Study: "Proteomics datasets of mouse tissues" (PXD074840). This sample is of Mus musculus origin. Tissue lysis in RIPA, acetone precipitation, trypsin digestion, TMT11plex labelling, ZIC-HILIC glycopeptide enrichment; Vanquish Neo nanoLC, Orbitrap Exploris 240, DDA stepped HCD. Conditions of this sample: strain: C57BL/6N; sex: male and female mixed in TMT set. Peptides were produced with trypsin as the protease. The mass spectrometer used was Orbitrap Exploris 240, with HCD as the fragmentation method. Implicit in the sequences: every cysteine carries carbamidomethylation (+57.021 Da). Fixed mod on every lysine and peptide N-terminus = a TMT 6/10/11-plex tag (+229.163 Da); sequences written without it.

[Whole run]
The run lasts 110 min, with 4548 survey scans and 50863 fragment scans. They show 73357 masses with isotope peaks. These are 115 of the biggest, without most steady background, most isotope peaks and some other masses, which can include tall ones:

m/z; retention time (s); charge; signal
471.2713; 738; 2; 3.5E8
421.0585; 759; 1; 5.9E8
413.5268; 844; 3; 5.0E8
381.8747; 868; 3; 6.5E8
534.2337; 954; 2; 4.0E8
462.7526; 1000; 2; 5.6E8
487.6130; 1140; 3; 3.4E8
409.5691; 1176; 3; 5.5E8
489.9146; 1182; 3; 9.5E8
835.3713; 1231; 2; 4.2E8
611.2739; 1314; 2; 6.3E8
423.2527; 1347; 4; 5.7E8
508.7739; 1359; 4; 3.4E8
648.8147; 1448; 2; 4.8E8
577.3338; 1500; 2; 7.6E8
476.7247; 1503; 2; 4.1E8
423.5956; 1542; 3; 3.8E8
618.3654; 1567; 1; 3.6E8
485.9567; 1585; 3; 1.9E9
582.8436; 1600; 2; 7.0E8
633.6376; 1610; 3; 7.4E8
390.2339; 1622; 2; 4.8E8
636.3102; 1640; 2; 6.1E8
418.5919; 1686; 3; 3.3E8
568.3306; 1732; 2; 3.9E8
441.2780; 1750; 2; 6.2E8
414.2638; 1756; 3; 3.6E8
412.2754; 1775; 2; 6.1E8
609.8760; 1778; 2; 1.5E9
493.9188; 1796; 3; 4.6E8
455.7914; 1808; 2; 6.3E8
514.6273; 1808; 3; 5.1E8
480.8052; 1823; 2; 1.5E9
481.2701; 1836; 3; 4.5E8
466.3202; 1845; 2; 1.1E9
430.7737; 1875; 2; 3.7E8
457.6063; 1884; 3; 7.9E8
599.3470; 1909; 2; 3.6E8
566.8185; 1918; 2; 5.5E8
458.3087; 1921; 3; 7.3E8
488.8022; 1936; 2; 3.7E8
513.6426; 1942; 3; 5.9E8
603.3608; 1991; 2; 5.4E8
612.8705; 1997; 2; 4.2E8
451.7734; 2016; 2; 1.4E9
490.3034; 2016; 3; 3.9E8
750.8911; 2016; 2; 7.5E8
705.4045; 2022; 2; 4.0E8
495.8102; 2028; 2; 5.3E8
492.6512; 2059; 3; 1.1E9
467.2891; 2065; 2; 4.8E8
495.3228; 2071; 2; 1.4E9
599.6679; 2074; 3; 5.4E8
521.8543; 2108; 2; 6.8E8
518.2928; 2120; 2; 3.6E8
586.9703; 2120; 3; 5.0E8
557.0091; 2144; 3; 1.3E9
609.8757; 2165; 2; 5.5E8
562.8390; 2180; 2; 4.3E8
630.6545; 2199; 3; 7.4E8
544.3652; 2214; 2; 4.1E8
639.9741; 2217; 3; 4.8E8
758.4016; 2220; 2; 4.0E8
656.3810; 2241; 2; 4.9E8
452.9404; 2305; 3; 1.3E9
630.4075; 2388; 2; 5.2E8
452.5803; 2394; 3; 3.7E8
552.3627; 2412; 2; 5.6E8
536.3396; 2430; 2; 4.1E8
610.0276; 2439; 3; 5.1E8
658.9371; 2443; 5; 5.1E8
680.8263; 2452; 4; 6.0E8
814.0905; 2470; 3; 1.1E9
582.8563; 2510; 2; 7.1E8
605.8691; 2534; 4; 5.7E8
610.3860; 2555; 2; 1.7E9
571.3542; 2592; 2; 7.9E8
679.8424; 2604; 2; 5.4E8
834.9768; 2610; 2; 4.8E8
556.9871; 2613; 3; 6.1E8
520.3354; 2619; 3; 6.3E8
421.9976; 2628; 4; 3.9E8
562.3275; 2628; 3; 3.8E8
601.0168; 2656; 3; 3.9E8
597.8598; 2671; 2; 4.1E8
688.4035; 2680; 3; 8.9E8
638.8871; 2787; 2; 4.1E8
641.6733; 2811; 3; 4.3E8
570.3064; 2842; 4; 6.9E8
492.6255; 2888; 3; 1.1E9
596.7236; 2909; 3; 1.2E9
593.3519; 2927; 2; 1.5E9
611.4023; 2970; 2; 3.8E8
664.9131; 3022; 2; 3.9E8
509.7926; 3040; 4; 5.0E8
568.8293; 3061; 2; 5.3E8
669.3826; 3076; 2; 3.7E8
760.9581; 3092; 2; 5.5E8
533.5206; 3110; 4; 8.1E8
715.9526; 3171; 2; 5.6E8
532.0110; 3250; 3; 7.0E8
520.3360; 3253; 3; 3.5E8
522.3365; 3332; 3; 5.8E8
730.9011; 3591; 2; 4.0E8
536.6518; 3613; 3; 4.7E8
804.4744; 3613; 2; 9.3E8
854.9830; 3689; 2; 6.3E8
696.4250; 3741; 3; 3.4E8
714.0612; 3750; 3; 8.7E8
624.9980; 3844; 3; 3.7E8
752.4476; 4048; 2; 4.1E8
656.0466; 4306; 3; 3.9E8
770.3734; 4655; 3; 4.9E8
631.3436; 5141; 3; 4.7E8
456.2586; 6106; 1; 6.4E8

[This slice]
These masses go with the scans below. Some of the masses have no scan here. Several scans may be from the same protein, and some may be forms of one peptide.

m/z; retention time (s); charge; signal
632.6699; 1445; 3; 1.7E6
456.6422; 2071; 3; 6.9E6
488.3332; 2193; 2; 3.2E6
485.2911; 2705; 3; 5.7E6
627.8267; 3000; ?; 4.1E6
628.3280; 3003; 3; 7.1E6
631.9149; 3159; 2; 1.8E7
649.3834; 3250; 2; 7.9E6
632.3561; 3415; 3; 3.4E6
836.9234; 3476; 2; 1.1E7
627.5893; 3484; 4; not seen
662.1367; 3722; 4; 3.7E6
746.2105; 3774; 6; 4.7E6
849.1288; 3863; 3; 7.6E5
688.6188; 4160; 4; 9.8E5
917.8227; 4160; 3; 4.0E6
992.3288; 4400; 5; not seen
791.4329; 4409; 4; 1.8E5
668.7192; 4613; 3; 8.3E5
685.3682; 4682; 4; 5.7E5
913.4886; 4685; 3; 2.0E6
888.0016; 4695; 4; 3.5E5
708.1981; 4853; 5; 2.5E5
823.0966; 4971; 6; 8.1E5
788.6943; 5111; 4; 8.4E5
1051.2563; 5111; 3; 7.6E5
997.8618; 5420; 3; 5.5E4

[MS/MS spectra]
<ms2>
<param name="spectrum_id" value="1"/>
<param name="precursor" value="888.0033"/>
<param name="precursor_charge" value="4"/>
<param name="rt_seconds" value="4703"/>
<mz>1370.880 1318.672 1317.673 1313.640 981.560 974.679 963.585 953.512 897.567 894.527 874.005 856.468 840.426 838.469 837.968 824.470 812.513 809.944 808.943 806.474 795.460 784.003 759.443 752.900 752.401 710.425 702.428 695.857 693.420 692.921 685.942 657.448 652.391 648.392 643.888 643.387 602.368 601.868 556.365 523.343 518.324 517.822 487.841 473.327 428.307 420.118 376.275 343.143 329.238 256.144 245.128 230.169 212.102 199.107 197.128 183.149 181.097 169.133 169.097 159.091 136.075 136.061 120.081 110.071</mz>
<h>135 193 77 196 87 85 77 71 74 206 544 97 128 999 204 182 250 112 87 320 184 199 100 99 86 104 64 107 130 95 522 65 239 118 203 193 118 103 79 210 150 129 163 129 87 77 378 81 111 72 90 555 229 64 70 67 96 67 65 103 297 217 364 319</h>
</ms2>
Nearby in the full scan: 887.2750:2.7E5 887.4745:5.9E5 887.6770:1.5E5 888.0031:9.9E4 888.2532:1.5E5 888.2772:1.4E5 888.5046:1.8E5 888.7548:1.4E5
Rank 1: VVGYFVSGCDPTIMGIGPVPAIN(+0.98)GALKK (highly likely)
Assignments:
230.17 → cleaved tag
685.94 → y9++
376.28 → y1
120.08 → imm F
136.08 → imm Y
812.51 → y12++
894.53 → b6
784.00 → y11++
1313.64 → b10
795.46 → b5
487.84 → y5++
1370.88 → y9
648.39 → b4
329.24 → b1
428.31 → b2
981.56 → b7
974.68 → y5
420.12 → internal SGCD
897.57 → y14++

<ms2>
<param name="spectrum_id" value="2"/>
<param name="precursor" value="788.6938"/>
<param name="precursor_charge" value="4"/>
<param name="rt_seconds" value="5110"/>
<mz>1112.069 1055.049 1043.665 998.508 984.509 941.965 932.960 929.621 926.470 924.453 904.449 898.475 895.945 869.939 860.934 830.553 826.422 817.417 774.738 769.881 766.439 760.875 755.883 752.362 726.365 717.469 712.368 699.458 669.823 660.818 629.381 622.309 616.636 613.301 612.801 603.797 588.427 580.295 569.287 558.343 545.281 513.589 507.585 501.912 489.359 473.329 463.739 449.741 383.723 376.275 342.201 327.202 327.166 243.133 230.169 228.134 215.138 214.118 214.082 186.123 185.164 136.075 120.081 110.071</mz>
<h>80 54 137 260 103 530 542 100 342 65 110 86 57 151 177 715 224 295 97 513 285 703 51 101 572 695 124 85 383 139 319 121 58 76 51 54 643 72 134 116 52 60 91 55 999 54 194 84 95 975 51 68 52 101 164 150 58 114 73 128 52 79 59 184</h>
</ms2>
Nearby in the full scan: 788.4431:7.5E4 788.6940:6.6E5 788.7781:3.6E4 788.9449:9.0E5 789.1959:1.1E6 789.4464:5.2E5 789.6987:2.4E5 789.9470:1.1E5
Rank 1: GASIAHCPNSNLSLSSGLLNVLEVLK (almost certain)
Assignments:
489.36 → y2
376.28 → y1
830.55 → y5
760.88 → b13-H2O++
717.47 → y4
588.43 → y3
726.37 → b12++
932.96 → b17-H2O++
941.97 → b17++
769.88 → b13++
669.82 → b11++
926.47 → b7
629.38 → b5
817.42 → b14-H2O++
766.44 → b6
998.51 → b18++
826.42 → b14++
463.74 → b7++
110.07 → imm H
860.93 → b15-H2O++
230.17 → cleaved tag
869.94 → b15++
228.13 → internal NL
660.82 → b11-H2O++
1043.67 → y7
569.29 → b9++
186.12 → internal NV-CO
558.34 → b4
214.12 → internal NV
904.45 → b16-H2O++
243.13 → internal LE
929.62 → y6
383.72 → b6++
898.48 → a7
699.46 → y4-H2O
1112.07 → b20++
613.30 → b10++ M+1
327.20 → internal LNV
215.14 → internal LE-CO
1055.05 → b19++
603.80 → b10-H2O++
342.20 → internal VLE
612.80 → b10++

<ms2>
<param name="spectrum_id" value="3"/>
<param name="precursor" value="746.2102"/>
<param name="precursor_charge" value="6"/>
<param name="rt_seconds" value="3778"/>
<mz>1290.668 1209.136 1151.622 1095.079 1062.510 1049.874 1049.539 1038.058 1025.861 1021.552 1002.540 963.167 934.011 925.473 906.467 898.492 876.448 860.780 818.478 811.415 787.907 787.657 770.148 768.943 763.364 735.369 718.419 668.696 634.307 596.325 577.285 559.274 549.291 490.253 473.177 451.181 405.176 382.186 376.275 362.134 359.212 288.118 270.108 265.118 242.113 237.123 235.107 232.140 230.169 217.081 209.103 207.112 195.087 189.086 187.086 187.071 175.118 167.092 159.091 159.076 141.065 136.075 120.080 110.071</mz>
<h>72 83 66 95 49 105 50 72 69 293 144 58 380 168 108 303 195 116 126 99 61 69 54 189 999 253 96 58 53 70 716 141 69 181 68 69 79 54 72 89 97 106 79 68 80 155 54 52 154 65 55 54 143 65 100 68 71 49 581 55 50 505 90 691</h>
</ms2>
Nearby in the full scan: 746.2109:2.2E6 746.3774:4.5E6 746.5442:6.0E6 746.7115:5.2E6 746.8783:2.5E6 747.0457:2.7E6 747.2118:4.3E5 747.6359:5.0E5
Rank 1: EMSWIADTYASTIGHYDINAHACVTGKPISQGGIHGR (almost certain)
Assignments:
763.36 → b4
577.29 → b3
110.07 → imm H
159.09 → imm W
136.08 → imm Y
934.01 → y16++
898.49 → y15++
1021.55 → y10
735.37 → a4
876.45 → b5
768.94 → y13++
490.25 → b2
925.47 → y24+++
237.12 → internal TY-CO
230.17 → cleaved tag
1002.54 → y17++
195.09 → internal GH
559.27 → b3-H2O
818.48 → y14++
860.78 → y22+++
906.47 → y23+++
288.12 → internal ADT
1049.87 → y28+++ M+1
811.42 → y8
359.21 → b1
718.42 → y12++
1095.08 → y19++
1209.14 → y21++
270.11 → internal ADT-H2O
1290.67 → y22++
1038.06 → y18++
175.12 → y1
596.33 → y6
451.18 → internal ADTY
549.29 → a3
1025.86 → y27+++
265.12 → internal TY
473.18 → internal GHYD
187.07 → internal AD
1151.62 → y20++
217.08 → internal DT
189.09 → internal ST
963.17 → y25+++
668.70 → y17+++
159.08 → internal AS
209.10 → internal AH
235.11 → internal YA
207.11 → internal YA-CO
232.14 → y2
1049.54 → y28+++
141.07 → internal AS-H2O
167.09 → internal GH-CO
1062.51 → b7

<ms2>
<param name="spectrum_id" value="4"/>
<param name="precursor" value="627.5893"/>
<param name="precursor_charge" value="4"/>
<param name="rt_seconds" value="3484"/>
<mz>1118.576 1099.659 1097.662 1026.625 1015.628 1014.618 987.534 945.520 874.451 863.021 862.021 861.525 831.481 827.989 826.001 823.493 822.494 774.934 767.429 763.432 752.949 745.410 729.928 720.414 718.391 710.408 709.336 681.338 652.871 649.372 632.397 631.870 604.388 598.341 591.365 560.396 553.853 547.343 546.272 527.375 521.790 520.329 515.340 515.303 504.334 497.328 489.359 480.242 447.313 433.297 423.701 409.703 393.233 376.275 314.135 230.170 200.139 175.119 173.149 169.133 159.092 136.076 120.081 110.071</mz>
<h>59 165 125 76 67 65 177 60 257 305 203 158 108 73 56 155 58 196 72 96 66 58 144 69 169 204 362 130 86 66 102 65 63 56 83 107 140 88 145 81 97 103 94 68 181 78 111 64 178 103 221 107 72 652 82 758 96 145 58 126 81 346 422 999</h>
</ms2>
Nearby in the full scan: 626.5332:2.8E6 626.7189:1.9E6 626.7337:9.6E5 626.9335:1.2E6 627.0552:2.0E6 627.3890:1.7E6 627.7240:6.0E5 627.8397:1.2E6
Rank 1: DSNYHLLMSVQESLERK (almost certain)
Assignments:
110.07 → imm H
230.17 → cleaved tag
376.28 → y1
709.34 → b4
136.08 → imm Y
423.70 → b5++
774.93 → y11++
718.39 → y10++
546.27 → b3
681.34 → a4
831.48 → y12++
652.87 → y9++
480.24 → b6++

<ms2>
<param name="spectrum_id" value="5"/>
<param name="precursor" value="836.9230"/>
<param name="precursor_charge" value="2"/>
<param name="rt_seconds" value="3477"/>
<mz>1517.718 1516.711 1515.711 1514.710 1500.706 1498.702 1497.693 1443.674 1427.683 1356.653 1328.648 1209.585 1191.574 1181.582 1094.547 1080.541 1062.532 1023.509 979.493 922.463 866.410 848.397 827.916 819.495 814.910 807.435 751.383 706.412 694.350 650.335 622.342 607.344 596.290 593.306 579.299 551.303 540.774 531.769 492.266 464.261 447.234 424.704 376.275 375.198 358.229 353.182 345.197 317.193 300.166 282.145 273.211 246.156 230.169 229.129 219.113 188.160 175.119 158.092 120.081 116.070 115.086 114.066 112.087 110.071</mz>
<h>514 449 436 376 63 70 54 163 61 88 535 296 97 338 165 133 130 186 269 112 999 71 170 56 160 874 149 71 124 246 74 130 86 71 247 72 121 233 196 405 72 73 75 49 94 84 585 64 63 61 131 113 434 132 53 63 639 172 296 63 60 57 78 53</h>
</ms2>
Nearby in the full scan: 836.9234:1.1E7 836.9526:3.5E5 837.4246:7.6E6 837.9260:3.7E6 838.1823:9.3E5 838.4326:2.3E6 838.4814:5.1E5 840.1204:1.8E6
Rank 1: DFSATDLTEFAAR (almost certain)
Assignments:
866.41 → b6
807.44 → y7
175.12 → y1
345.20 → b1
1328.65 → y12
230.17 → cleaved tag
464.26 → y4
1181.58 → y11
120.08 → imm F
1209.59 → b9
979.49 → b7
579.30 → b3
650.34 → b4
492.27 → b2
1023.51 → y9
158.09 → y1-NH3
827.92 → precursor-H2O++
1094.55 → y10
751.38 → b5
1080.54 → b8
229.13 → y2-NH3
1062.53 → b8-H2O
694.35 → y6
246.16 → y2
922.46 → y8
1191.57 → b9-H2O
1356.65 → b10
112.09 → imm R-NH3
622.34 → a4
447.23 → y4-NH3
551.30 → a3
593.31 → y5
848.40 → b6-H2O
317.19 → y3
300.17 → y3-NH3
1427.68 → b11
219.11 → internal FA

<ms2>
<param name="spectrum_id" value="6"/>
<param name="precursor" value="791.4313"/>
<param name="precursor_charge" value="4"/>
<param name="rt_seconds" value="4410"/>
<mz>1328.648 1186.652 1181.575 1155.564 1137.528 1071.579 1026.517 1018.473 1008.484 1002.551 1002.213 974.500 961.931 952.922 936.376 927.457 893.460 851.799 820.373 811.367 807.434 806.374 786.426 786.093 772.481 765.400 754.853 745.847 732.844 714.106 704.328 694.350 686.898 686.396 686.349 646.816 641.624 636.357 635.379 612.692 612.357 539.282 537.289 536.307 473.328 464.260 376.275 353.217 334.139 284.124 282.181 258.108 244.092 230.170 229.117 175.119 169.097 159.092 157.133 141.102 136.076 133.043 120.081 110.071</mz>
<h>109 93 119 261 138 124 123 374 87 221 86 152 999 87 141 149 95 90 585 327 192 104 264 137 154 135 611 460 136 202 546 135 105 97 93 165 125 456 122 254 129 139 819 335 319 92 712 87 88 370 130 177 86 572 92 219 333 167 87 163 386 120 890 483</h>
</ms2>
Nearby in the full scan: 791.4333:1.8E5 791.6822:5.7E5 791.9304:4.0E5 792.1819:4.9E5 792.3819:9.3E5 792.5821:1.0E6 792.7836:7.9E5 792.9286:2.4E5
Relative to scan 5, the neutral mass is about 1489.86 Da heavier. Recurring here: scan 5's y1, y4, y6, y7, y11 and y12.
Rank 1: RTPFGAYGGLLKDFSATDLTEFAAR (highly likely)
Assignments:
120.08 → imm F
230.17 → cleaved tag
136.08 → imm Y
786.43 → b18+++ M+1
612.69 → b13+++ M+1
175.12 → y1
807.43 → y7
786.09 → b18+++
694.35 → y6
612.36 → b13+++
1181.58 → y11
1328.65 → y12
464.26 → y4

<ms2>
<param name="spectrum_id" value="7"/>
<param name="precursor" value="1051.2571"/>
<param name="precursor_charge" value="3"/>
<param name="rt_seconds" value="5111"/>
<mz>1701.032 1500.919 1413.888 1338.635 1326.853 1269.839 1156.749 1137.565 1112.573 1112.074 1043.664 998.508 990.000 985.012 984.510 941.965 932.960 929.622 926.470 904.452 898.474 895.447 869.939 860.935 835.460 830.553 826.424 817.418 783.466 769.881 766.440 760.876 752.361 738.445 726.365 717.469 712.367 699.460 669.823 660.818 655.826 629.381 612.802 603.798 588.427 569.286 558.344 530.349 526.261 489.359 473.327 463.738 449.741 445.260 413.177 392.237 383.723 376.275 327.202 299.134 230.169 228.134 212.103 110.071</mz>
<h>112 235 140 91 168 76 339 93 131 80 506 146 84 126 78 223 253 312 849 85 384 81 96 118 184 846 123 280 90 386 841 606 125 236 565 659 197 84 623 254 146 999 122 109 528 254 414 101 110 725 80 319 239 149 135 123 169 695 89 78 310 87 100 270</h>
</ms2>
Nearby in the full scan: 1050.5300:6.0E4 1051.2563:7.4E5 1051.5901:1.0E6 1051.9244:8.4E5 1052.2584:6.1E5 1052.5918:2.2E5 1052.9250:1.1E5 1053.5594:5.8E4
Same neutral mass as scan 2, at another charge and at about the same time. The peaks in common include that scan's b20++, y1, y2, y3, y4, y5, y6 and y7.
Rank 1: GASIAHCPNSNLSLSSGLLNVLEVLK (almost certain)
Assignments:
629.38 → b5
926.47 → b7
830.55 → y5
766.44 → b6
489.36 → y2
376.28 → y1
717.47 → y4
669.82 → b11++
760.88 → b13-H2O++
726.37 → b12++
588.43 → y3
1043.66 → y7
558.34 → b4
769.88 → b13++
898.47 → a7
1156.75 → y8
463.74 → b7++
929.62 → y6
230.17 → cleaved tag
817.42 → b14-H2O++
110.07 → imm H
569.29 → b9++
660.82 → b11-H2O++
932.96 → b17-H2O++
738.45 → a6
1500.92 → y12
941.97 → b17++
383.72 → b6++
1326.85 → y10
445.26 → b3
998.51 → b18++
1413.89 → y11
413.18 → internal PNSN
1112.57 → b20++ M+1
826.42 → b14++
612.80 → b10++
860.94 → b15-H2O++
1701.03 → y14
526.26 → internal PNSNL
603.80 → b10-H2O++
530.35 → a4
212.10 → internal PN
869.94 → b15++
1137.57 → b9
1338.64 → b11
327.20 → internal LNV
228.13 → internal NL
904.45 → b16-H2O++
990.00 → b18-NH3++
699.46 → y4-H2O
1112.07 → b20++
299.13 → internal PNS
1269.84 → y9

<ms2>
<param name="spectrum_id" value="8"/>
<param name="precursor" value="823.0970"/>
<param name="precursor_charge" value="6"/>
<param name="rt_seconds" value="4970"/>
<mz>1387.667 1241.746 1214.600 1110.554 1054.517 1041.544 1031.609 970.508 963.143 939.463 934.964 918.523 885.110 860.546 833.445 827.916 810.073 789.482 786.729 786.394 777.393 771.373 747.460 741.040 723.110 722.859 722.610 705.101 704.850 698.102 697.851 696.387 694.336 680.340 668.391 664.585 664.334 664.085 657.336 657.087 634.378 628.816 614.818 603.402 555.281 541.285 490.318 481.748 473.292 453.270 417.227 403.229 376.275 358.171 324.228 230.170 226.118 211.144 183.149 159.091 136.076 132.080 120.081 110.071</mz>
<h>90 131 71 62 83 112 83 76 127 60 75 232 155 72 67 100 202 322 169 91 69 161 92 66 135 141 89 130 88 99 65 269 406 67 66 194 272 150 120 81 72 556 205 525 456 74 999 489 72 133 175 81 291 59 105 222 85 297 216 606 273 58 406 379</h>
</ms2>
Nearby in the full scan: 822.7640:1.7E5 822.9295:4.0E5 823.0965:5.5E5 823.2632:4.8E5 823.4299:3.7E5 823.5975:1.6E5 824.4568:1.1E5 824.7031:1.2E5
Rank 1: ELSHHEFFMPGLVDTHIHAPQYAFAGSNVDLPLLEWLNK with an M+2 precursor (almost certain)
Assignments:
490.32 → y2
159.09 → imm W
628.82 → b8++
603.40 → y3
481.75 → b6++
555.28 → b7++
120.08 → imm F
694.34 → b9++
110.07 → imm H
789.48 → y4
211.14 → internal LP
376.28 → y1
136.08 → imm Y
696.39 → b4
918.52 → y5
230.17 → cleaved tag
183.15 → internal LP-CO
810.07 → b19+++
417.23 → b5++
786.73 → b18+++ M+1
771.37 → b11++
885.11 → b21+++
453.27 → internal PLLE
1241.75 → y8
963.14 → b23+++
324.23 → internal LPL
827.92 → b12++
786.39 → b18+++
1387.67 → b9
226.12 → internal PQ
1031.61 → y6
934.96 → b14++
473.29 → y2-NH3
1214.60 → b19++
833.45 → b5
668.39 → a4
1110.55 → b17++
939.46 → b22+++
358.17 → internal GSNV

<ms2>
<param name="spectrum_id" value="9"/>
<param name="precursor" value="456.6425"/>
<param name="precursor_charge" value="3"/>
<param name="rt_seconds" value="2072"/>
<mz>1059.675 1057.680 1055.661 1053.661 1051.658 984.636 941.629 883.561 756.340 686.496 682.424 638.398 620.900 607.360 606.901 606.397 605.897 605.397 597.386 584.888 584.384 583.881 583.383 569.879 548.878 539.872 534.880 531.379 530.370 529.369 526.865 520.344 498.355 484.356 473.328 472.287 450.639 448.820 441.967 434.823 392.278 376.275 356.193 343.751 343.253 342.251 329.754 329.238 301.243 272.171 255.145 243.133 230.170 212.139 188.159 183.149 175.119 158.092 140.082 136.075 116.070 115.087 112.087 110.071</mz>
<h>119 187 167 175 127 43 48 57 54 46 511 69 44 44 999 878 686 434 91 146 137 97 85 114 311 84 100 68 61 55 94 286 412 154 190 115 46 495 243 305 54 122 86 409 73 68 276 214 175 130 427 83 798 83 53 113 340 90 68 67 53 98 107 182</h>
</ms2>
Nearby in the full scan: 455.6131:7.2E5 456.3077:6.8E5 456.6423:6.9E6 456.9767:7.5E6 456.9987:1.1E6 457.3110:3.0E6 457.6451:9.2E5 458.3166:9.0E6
Rank 1: VKPIVTPR (almost certain)
Assignments:
230.17 → cleaved tag
682.42 → y6
448.82 → b4++
255.15 → y2-NH3
498.36 → b5++
343.75 → b2++
175.12 → y1
548.88 → b6++
520.34 → y7++
329.24 → b1
301.24 → a1
272.17 → y2
472.29 → y4
112.09 → imm R-NH3
158.09 → y1-NH3
356.19 → y3-NH3
539.87 → b6-H2O++
392.28 → b3++
450.64 → precursor-H2O+++
686.50 → b2

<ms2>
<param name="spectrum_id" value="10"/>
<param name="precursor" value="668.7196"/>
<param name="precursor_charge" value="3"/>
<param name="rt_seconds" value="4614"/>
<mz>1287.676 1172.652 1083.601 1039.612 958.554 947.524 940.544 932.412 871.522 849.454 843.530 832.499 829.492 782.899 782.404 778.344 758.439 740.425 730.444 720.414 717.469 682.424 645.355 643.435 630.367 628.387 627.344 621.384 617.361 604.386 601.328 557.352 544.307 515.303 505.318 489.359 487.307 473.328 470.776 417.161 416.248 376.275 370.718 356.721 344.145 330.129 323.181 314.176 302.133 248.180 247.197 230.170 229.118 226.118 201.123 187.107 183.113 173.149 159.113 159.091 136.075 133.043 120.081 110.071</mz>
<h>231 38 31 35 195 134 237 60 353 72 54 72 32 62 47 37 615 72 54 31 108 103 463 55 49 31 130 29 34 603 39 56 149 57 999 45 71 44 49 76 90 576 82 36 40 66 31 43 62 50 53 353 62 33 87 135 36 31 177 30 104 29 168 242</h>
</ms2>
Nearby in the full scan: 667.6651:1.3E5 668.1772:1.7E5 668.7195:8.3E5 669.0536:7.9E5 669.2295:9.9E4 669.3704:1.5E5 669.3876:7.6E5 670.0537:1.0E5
Rank 1: WQTLLSVDDLVEK (almost certain)
Assignments:
505.32 → y2
758.44 → b4
604.39 → y3
376.28 → y1
645.36 → b3
230.17 → cleaved tag
871.52 → b5
940.54 → b6-H2O
1287.68 → b9
958.55 → b6
159.11 → internal SV-CO
544.31 → b2
187.11 → internal SV
947.52 → y6
627.34 → b3-H2O
717.47 → y4
416.25 → b1
201.12 → internal LS
417.16 → internal SVDD
740.43 → b4-H2O
832.50 → y5
487.31 → y2-H2O
330.13 → internal VDD
302.13 → internal SVD
229.12 → internal DL
843.53 → a5
730.44 → a4
344.15 → internal DDL
1172.65 → b8
183.11 → internal LS-H2O
1039.61 → b7-H2O
617.36 → a3
159.09 → imm W

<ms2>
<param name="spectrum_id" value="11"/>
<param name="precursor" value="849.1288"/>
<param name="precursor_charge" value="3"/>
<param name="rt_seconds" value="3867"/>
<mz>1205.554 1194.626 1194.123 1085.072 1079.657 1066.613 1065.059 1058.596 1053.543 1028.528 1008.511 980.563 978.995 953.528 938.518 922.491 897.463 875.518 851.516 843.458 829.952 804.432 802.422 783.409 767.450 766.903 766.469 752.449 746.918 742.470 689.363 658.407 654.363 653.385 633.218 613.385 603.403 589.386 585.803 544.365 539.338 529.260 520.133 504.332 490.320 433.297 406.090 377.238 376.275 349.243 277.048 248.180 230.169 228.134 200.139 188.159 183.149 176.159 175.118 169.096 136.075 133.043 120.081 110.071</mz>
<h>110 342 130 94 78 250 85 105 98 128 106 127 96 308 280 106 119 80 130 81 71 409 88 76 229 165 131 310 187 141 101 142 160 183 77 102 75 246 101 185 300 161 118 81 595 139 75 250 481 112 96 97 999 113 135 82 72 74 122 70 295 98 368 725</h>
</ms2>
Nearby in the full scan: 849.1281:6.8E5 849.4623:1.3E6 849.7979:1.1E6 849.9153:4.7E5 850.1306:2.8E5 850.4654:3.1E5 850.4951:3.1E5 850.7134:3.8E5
Rank 1: FLYLGDDRNIEEVYVGGK (almost certain)
Assignments:
230.17 → cleaved tag
490.32 → b2
376.28 → y1
804.43 → y12++
120.08 → imm F
752.45 → y5
136.08 → imm Y
938.52 → b6
377.24 → b1
589.39 → y4
746.92 → y11++
653.39 → b3
433.30 → y2
200.14 → internal NI-CO
766.47 → b4
851.52 → y6
1028.53 → b15++
980.56 → y7
897.46 → b13++
228.13 → internal NI
349.24 → a1
1053.54 → b7
979.00 → b14++
1085.07 → y17++
843.46 → precursor-NH3+++
783.41 → b11++

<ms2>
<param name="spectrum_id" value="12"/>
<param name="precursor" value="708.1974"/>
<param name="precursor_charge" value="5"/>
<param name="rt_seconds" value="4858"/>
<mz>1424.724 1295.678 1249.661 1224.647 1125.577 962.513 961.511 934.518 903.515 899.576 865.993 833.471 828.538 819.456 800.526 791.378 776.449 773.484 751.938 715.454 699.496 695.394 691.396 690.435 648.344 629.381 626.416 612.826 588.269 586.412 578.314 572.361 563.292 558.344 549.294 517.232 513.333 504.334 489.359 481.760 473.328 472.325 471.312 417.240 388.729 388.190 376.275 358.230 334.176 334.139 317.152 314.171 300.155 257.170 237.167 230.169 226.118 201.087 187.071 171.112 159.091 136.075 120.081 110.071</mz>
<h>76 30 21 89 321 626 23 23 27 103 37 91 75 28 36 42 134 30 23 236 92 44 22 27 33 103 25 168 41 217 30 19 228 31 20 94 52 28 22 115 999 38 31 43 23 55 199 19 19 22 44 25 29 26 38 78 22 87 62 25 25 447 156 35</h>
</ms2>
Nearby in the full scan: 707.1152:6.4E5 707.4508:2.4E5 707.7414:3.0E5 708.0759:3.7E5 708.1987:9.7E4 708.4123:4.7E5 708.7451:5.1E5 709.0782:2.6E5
Rank 1: AGLSLKDMDLIDVNEAFAPQFLSVQK (highly likely)
Assignments:
376.28 → y1
120.08 → imm F
230.17 → cleaved tag
695.39 → b9++
865.99 → b12++
471.31 → b3
558.34 → b4
504.33 → y2
690.44 → y4
751.94 → b10++
961.51 → y15++
358.23 → b2
572.36 → b7++
Probably co-isolated: QLSAFGEYVAEILPK/3 at m/z 708.41, with y2 473.33, y3 586.41, b4 629.38, y4 699.50, b5 776.45, y5 828.54, b6 833.47, y6 899.58, b7 962.51, b8 1125.58, b9 1224.65, b10 1295.68, b11 1424.72

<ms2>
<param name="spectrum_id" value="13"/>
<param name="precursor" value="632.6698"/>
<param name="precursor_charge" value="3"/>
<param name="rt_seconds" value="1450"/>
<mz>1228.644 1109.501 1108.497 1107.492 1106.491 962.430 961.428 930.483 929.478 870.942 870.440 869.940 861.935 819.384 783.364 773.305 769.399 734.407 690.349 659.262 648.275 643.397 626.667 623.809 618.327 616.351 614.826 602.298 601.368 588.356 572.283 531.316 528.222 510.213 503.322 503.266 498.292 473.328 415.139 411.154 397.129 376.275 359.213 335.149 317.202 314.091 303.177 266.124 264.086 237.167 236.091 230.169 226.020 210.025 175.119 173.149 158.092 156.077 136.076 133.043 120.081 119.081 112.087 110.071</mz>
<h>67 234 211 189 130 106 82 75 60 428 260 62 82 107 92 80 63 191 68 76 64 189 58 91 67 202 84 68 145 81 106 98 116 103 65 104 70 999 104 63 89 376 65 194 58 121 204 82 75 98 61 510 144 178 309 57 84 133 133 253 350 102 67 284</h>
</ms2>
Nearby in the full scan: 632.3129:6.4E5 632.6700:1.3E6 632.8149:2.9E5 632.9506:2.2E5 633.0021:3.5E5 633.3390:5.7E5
Rank 1: ETTEESVKETER (highly likely)
Assignments:
230.17 → cleaved tag
175.12 → y1
819.38 → b5
158.09 → y1-NH3
690.35 → b4
112.09 → imm R-NH3
359.21 → b1
769.40 → y11++
626.67 → precursor-H2O+++

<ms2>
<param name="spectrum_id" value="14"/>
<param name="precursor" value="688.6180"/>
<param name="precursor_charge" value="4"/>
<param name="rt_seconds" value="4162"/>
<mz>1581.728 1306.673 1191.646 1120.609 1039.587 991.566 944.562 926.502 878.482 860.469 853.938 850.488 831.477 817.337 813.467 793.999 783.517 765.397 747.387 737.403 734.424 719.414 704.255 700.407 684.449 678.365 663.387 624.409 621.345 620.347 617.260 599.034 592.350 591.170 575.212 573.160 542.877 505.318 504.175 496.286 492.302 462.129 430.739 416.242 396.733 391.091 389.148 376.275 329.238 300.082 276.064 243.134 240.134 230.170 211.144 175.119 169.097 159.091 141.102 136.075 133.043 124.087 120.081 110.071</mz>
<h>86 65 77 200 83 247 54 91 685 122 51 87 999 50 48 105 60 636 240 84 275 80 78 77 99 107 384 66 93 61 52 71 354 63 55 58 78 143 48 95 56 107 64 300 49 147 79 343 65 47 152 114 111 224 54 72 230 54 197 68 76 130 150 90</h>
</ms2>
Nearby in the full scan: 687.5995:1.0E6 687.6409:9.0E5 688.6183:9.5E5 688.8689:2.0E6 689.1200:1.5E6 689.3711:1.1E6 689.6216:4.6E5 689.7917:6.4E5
Rank 1: VYEGSILEADCDILIPAASEK (almost certain)
Assignments:
831.48 → y6
878.48 → b6
765.40 → b5
663.39 → y4
592.35 → y3
376.28 → y1
416.24 → y6++
734.42 → y5
991.57 → b7
747.39 → b5-H2O
169.10 → internal PA
230.17 → cleaved tag
1120.61 → b8
141.10 → internal PA-CO
276.06 → internal DC
391.09 → internal DCD
505.32 → y2
860.47 → b6-H2O
243.13 → internal LE
240.13 → internal PAA
462.13 → internal ADCD
678.37 → b4
621.35 → b3
850.49 → a6
1581.73 → b12
737.40 → a5
389.15 → internal CDI
1191.65 → b9
133.04 → imm C(cam)
136.08 → imm Y
1306.67 → b10
329.24 → b1
492.30 → b2
944.56 → y7
211.14 → internal IP
813.47 → y6-H2O
504.18 → internal DCDI

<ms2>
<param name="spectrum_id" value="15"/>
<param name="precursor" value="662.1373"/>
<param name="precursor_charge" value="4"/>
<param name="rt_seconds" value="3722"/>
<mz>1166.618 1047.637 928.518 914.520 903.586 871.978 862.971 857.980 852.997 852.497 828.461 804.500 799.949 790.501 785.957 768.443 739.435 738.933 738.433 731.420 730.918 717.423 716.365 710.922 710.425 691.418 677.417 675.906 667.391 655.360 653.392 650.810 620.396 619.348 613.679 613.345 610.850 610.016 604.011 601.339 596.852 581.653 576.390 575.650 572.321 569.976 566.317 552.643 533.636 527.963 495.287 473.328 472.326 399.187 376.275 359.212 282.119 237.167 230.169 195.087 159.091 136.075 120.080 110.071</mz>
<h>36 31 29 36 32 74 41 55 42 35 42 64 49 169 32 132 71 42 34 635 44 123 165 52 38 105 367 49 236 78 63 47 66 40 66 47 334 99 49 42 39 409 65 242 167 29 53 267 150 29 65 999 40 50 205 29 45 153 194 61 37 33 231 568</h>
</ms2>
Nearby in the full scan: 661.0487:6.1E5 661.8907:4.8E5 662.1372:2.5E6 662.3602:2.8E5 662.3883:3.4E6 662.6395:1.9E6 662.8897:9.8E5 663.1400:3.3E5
Rank 1: ELEDFKLQHGSILGFPK (almost certain)
Assignments:
473.33 → y2
731.42 → b8++
110.07 → imm H
581.65 → b11+++
677.42 → y4
610.85 → b6++
552.64 → b10+++
667.39 → b7++
120.08 → imm F
376.28 → y1
230.17 → cleaved tag
790.50 → y5
716.37 → b4
237.17 → y2++
533.64 → b9+++
871.98 → b11++
620.40 → y3
195.09 → internal HG
799.95 → b9++
282.12 → internal HGS
601.34 → b3
828.46 → b10++
862.97 → b11-H2O++
619.35 → b12+++
903.59 → y6
1047.64 → y8
359.21 → b1
928.52 → b12++

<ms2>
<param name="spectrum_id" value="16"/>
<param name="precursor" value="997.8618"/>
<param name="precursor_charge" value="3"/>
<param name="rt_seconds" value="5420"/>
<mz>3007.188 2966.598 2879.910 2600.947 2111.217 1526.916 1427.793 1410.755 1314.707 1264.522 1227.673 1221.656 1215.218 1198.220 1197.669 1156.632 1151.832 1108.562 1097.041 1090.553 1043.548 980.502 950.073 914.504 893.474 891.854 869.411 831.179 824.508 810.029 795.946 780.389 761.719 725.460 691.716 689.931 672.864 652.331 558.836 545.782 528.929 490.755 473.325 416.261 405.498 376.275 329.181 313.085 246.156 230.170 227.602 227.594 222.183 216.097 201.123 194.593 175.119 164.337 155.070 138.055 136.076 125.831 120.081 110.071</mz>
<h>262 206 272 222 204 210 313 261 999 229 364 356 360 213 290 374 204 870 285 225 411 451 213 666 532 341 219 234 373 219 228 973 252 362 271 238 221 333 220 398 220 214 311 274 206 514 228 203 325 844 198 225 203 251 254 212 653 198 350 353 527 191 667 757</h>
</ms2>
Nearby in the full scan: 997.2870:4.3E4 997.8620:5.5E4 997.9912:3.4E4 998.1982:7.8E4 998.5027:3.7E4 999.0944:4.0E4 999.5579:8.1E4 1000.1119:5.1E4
Rank 1: YCVQLSQIQSQISALEEQLQQIR (almost certain)
Assignments:
1314.71 → y11
780.39 → b4
1108.56 → b7
230.17 → cleaved tag
914.50 → y7
175.12 → y1
893.47 → b5
136.08 → imm Y
980.50 → b6
1043.55 → y8
1156.63 → y9
1227.67 → y10
1221.66 → b8
652.33 → b3
1427.79 → y12
416.26 → y3
1410.76 → y12-NH3
329.18 → internal QLS
1090.55 → b7-H2O

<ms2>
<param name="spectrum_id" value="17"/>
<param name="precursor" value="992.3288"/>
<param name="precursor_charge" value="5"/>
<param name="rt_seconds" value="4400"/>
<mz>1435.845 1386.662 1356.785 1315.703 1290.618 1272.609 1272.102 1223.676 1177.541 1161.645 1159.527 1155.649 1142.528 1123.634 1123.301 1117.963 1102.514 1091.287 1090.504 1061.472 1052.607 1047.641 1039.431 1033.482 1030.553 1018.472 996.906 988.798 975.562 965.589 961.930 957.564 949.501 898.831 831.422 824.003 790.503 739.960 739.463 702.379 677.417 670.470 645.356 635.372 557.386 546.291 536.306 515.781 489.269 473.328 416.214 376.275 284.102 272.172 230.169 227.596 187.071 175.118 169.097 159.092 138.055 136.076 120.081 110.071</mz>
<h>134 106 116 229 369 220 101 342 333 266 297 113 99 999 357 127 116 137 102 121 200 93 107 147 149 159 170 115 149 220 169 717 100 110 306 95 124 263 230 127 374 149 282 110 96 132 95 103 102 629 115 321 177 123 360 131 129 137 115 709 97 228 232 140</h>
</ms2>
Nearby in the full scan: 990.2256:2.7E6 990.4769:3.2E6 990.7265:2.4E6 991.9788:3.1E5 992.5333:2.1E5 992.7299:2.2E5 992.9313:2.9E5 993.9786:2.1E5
Against scan 15, the neutral mass is about 2312.09 Da heavier. Recurring here: that scan's y1, y2, y4, y5 and y8.
Rank 1: CVGVGESDGSIWNPDGIDPKELEDFKLQHGSILGFPK (almost certain)
Assignments:
1123.63 → y24+++ M+1
957.56 → y19+++
159.09 → imm W
473.33 → y2
677.42 → y4
1290.62 → b11
230.17 → cleaved tag
1123.30 → y24+++
1177.54 → b10
376.28 → y1
831.42 → b6
1159.53 → b10-H2O
645.36 → b4
120.08 → imm F
965.59 → y13++
1272.61 → b11-H2O
1052.61 → y22+++
1033.48 → b8
110.07 → imm H
1435.85 → y19++
546.29 → b3
187.07 → internal GE
702.38 → b5
790.50 → y5
489.27 → b2
1090.50 → b9
1047.64 → y8

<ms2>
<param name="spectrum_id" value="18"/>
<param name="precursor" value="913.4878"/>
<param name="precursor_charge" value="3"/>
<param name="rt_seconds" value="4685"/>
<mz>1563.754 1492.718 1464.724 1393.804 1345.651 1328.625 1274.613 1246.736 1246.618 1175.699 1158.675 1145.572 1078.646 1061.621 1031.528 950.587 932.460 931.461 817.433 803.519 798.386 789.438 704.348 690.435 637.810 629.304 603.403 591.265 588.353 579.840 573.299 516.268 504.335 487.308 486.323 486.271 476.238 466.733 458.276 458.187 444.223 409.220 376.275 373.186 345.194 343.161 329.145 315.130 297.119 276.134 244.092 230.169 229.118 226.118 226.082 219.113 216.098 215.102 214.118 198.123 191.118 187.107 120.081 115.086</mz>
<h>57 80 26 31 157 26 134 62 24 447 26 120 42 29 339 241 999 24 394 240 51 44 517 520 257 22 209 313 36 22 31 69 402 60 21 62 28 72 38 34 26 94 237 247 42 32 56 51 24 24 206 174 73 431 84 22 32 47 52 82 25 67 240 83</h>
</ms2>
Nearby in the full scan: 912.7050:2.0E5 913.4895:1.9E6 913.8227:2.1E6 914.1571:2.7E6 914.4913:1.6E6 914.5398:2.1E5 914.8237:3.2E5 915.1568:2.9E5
Compared with scan 12, the neutral mass is about 798.51 Da lighter. Recurring here: scan 12's y1, y2 and y4.
Rank 1: DMDLIDVNEAFAPQFLSVQK (almost certain)
Assignments:
932.46 → b6
690.44 → y4
704.35 → b4
1175.70 → y8
226.12 → internal PQ
504.34 → y2
817.43 → b5
1031.53 → b7
591.27 → b3
373.19 → internal PQF
950.59 → y6
803.52 → y5
120.08 → imm F
376.28 → y1
603.40 → y3
244.09 → internal NE
230.17 → cleaved tag
1345.65 → b10
1274.61 → b9
1145.57 → b8
226.08 → internal NE-H2O
198.12 → internal PQ-CO
1492.72 → b11
229.12 → internal DL
187.11 → internal SV
1246.74 → y9
486.27 → internal PQFL
487.31 → y2-NH3
1563.75 → b12
329.15 → internal DVN
214.12 → internal VN
315.13 → internal NEA
215.10 → internal DV
789.44 → a5
345.19 → b1
1078.65 → y7
588.35 → y8++
458.19 → internal DVNE
216.10 → internal NE-CO
343.16 → internal VNE
1393.80 → y10
1061.62 → y7-NH3
476.24 → b2
1464.72 → a11
1158.68 → y8-NH3
1328.63 → b10-NH3
444.22 → internal FAPQ
191.12 → internal AF-CO
297.12 → internal NEA-H2O
276.13 → internal QF
1246.62 → a9
579.84 → y8-NH3++
219.11 → internal AF
486.32 → y2-H2O

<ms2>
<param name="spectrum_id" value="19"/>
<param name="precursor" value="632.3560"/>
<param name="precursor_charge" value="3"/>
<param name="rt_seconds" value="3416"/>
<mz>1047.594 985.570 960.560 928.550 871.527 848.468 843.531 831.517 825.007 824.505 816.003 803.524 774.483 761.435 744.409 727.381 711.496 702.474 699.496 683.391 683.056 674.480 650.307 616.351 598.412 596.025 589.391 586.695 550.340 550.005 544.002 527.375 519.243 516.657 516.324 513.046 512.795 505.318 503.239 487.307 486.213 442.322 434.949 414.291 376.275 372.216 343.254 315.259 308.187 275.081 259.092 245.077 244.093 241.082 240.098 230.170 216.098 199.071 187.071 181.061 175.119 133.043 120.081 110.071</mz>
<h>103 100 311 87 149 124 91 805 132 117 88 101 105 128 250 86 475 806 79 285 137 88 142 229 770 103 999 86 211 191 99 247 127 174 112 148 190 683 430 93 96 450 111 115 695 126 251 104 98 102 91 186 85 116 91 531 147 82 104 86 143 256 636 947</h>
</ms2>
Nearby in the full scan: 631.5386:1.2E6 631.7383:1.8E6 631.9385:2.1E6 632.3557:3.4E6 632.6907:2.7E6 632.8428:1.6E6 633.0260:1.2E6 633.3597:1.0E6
Rank 1: IVFLEESSQQEK (almost certain)
Assignments:
589.39 → b3
702.47 → b4
831.52 → b5
376.28 → y1
505.32 → y2
120.08 → imm F
230.17 → cleaved tag
442.32 → b2
960.56 → b6
343.25 → b1
744.41 → y4-NH3
616.35 → y3-NH3
216.10 → internal SQ
761.44 → y4
519.24 → internal FLEE
372.22 → y4-H2O++
848.47 → y5
241.08 → internal EE-H2O
315.26 → a1
1047.59 → b7
803.52 → a5
308.19 → y3-H2O++
487.31 → y2-H2O
259.09 → internal EE
674.48 → a4

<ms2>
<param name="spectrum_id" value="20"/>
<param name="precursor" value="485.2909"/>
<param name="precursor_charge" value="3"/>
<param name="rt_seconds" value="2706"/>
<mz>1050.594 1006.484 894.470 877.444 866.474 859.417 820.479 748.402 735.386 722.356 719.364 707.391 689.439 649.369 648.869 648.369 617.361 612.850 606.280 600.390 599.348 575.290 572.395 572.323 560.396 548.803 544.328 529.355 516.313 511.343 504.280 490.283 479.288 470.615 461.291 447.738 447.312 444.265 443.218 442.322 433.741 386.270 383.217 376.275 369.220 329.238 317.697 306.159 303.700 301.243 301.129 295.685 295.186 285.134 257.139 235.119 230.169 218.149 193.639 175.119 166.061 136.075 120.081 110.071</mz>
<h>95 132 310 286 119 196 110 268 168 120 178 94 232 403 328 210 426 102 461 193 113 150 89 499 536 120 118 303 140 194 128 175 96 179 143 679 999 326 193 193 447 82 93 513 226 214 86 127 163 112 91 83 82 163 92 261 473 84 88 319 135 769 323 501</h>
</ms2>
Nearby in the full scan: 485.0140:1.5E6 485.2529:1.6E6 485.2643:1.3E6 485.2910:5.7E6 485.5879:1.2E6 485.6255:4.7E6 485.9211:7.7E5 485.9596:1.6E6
Rank 1: RFTMELAK (almost certain)
Assignments:
447.31 → y2
447.74 → b5++
560.40 → y3
376.28 → y1
230.17 → cleaved tag
617.36 → b3-NH3
120.08 → imm F
894.47 → b5
877.44 → b5-NH3
748.40 → b4-NH3
689.44 → y4
516.31 → b2-NH3
504.28 → b6++
866.47 → a5
820.48 → y5
479.29 → precursor-H2O+++
383.22 → b4++
193.64 → b1++
317.70 → b3++
386.27 → b1
Probably co-isolated: VLSAPPHFHFGQTNR/4 at m/z 485.01, with y1 175.12, b2 442.32, b3 529.36, y5 575.29, b4 600.39, y6 722.36, y7 859.42, y8 1006.48

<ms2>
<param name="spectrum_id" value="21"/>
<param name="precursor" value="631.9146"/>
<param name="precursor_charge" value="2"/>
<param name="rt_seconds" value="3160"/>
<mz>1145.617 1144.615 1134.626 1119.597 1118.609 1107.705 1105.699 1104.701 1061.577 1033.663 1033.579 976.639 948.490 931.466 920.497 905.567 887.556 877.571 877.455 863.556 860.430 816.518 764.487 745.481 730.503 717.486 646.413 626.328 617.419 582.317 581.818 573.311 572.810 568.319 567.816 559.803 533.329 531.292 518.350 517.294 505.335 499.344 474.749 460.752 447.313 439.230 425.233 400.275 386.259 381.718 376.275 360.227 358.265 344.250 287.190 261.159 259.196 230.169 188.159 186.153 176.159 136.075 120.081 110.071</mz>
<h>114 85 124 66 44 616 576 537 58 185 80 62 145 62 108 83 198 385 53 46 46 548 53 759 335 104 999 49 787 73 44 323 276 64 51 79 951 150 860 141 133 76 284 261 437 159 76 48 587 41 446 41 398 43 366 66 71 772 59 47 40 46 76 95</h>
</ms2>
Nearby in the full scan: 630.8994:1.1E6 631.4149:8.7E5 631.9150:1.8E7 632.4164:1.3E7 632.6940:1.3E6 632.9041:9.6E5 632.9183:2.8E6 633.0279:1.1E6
Rank 1: GVFIVAAK (almost certain)
Assignments:
646.41 → b4
533.33 → b3
518.35 → y3
617.42 → y4
230.17 → cleaved tag
745.48 → b5
386.26 → b2
816.52 → b6
376.28 → y1
447.31 → y2
358.27 → a2
877.57 → y6
287.19 → b1
730.50 → y5
887.56 → b7
505.34 → a3
717.49 → a5
120.08 → imm F
259.20 → a1
261.16 → internal FI
976.64 → y7
360.23 → internal VFI

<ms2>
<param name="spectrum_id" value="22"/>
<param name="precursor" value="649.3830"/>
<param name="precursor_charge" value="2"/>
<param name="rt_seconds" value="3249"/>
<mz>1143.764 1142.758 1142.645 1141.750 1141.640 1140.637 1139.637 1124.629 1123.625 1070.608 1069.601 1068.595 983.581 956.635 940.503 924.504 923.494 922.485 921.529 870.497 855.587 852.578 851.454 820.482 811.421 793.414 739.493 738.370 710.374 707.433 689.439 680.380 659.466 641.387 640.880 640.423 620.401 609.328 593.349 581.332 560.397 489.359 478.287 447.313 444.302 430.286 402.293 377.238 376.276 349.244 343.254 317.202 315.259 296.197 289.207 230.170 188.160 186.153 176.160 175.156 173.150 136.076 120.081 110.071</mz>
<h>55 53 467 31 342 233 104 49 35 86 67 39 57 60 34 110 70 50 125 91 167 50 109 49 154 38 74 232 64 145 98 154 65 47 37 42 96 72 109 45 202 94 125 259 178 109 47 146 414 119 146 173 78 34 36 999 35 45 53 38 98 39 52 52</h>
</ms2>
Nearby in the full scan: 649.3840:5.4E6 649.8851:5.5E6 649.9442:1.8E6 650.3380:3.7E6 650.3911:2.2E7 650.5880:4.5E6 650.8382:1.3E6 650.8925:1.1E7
Relative to scan 20, this peptide measures about 156.10 Da lighter. The peaks in common include that scan's y1, y2, y3, y4 and y5. Moved by the same mass: scan 20's b5 to 738.37 (b4 here).
Rank 1: FTMELAK (almost certain)
Assignments:
230.17 → cleaved tag
376.28 → y1
447.31 → y2
738.37 → b4
560.40 → y3
377.24 → b1
921.53 → y6
478.29 → b2
349.24 → a1
851.45 → b5
430.29 → y2-NH3
689.44 → y4
609.33 → b3
710.37 → a4
120.08 → imm F
922.49 → b6
820.48 → y5
581.33 → a3
Probably co-isolated: LTPVVLAK/2 at m/z 649.94, with b2 444.30, b4 640.42, y4 659.47, b5 739.49, b6 852.58, y6 855.59, y7 956.64

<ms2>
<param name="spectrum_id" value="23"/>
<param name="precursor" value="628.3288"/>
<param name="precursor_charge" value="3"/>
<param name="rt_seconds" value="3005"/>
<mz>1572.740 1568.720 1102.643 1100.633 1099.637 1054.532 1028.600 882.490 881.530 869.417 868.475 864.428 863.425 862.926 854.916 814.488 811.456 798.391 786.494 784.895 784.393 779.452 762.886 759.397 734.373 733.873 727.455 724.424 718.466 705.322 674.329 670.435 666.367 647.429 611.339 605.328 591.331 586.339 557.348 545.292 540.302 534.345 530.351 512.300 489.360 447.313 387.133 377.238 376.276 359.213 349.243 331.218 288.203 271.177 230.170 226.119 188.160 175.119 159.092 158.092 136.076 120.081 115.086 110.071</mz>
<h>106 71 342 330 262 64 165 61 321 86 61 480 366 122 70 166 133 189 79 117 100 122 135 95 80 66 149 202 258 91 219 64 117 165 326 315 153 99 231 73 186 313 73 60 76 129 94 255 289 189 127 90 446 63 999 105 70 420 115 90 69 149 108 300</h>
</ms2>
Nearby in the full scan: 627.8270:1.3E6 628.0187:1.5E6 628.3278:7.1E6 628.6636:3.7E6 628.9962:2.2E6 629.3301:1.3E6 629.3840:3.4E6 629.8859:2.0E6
Rank 1: EWCFKPCEIR (almost certain)
Assignments:
230.17 → cleaved tag
288.20 → y2
175.12 → y1
605.33 → b5++
674.33 → y5
798.39 → b8++
359.21 → b1
120.08 → imm F
762.89 → y9++
159.09 → imm W
387.13 → internal PCE
705.32 → b3
158.09 → y1-NH3
331.22 → a1
734.37 → b7++ M+1
545.29 → b2
733.87 → b7++
271.18 → y2-NH3

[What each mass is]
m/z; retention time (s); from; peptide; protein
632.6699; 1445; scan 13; ETTEESVKETER; Gda
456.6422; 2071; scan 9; VKPIVTPR; Gda
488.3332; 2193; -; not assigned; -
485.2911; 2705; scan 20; RFTMELAK; Glud1
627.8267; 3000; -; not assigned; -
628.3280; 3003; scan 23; EWCFKPCEIR; Gda
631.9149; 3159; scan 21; GVFIVAAK; Acaa2
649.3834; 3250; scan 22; FTMELAK; Glud1
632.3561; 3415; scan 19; IVFLEESSQQEK; Gda
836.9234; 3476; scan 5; DFSATDLTEFAAR; Acaa2
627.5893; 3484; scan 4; DSNYHLLMSVQESLERK; Glud1
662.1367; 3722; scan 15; ELEDFKLQHGSILGFPK; Glud1
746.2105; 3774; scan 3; EMSWIADTYASTIGHYDINAHACVTGKPISQGGIHGR; Glud1
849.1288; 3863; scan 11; FLYLGDDRNIEEVYVGGK; Gda
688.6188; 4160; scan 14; VYEGSILEADCDILIPAASEK; Glud1
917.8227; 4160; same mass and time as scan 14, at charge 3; VYEGSILEADCDILIPAASEK; Glud1
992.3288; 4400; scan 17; CVGVGESDGSIWNPDGIDPKELEDFKLQHGSILGFPK; Glud1
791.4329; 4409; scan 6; RTPFGAYGGLLKDFSATDLTEFAAR; Acaa2
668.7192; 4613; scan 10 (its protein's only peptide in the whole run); WQTLLSVDDLVEK; Gns (rests on one peptide)
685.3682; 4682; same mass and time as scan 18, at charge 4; DMDLIDVNEAFAPQFLSVQK; Acaa2
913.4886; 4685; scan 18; DMDLIDVNEAFAPQFLSVQK; Acaa2
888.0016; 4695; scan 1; VVGYFVSGCDPTIMGIGPVPAIN(+0.98)GALKK; Acaa2
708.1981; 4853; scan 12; AGLSLKDMDLIDVNEAFAPQFLSVQK; Acaa2
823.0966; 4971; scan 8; ELSHHEFFMPGLVDTHIHAPQYAFAGSNVDLPLLEWLNK with an M+2 precursor; Gda
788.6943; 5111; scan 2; GASIAHCPNSNLSLSSGLLNVLEVLK; Gda
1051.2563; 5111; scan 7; GASIAHCPNSNLSLSSGLLNVLEVLK; Gda
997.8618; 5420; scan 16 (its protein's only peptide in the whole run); YCVQLSQIQSQISALEEQLQQIR; Krt10 (or a close relative) (rests on one peptide)

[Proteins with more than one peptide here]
- Scans 1, 5, 6, 12, 18 and 21: 6 peptides of 3-ketoacyl-CoA thiolase, mitochondrial (Acaa2, Q8BWT1). These scans cover residues 6-38 and 279-332 of its 397 residues.
- Scans 2, 7, 8, 9, 11, 13, 19 and 23: 7 peptides of Guanine deaminase (Gda, Q9R111). These scans cover residues 42-53, 57-105, 182-193, 206-213, 295-320 and 428-445 of its 454 residues.
- Scans 3, 4, 14, 15, 17, 20 and 22: 7 peptides of Glutamate dehydrogenase 1, mitochondrial (Glud1, P26443). These scans cover residues 204-211, 232-268, 327-363, 366-386 and 461-477 of its 558 residues.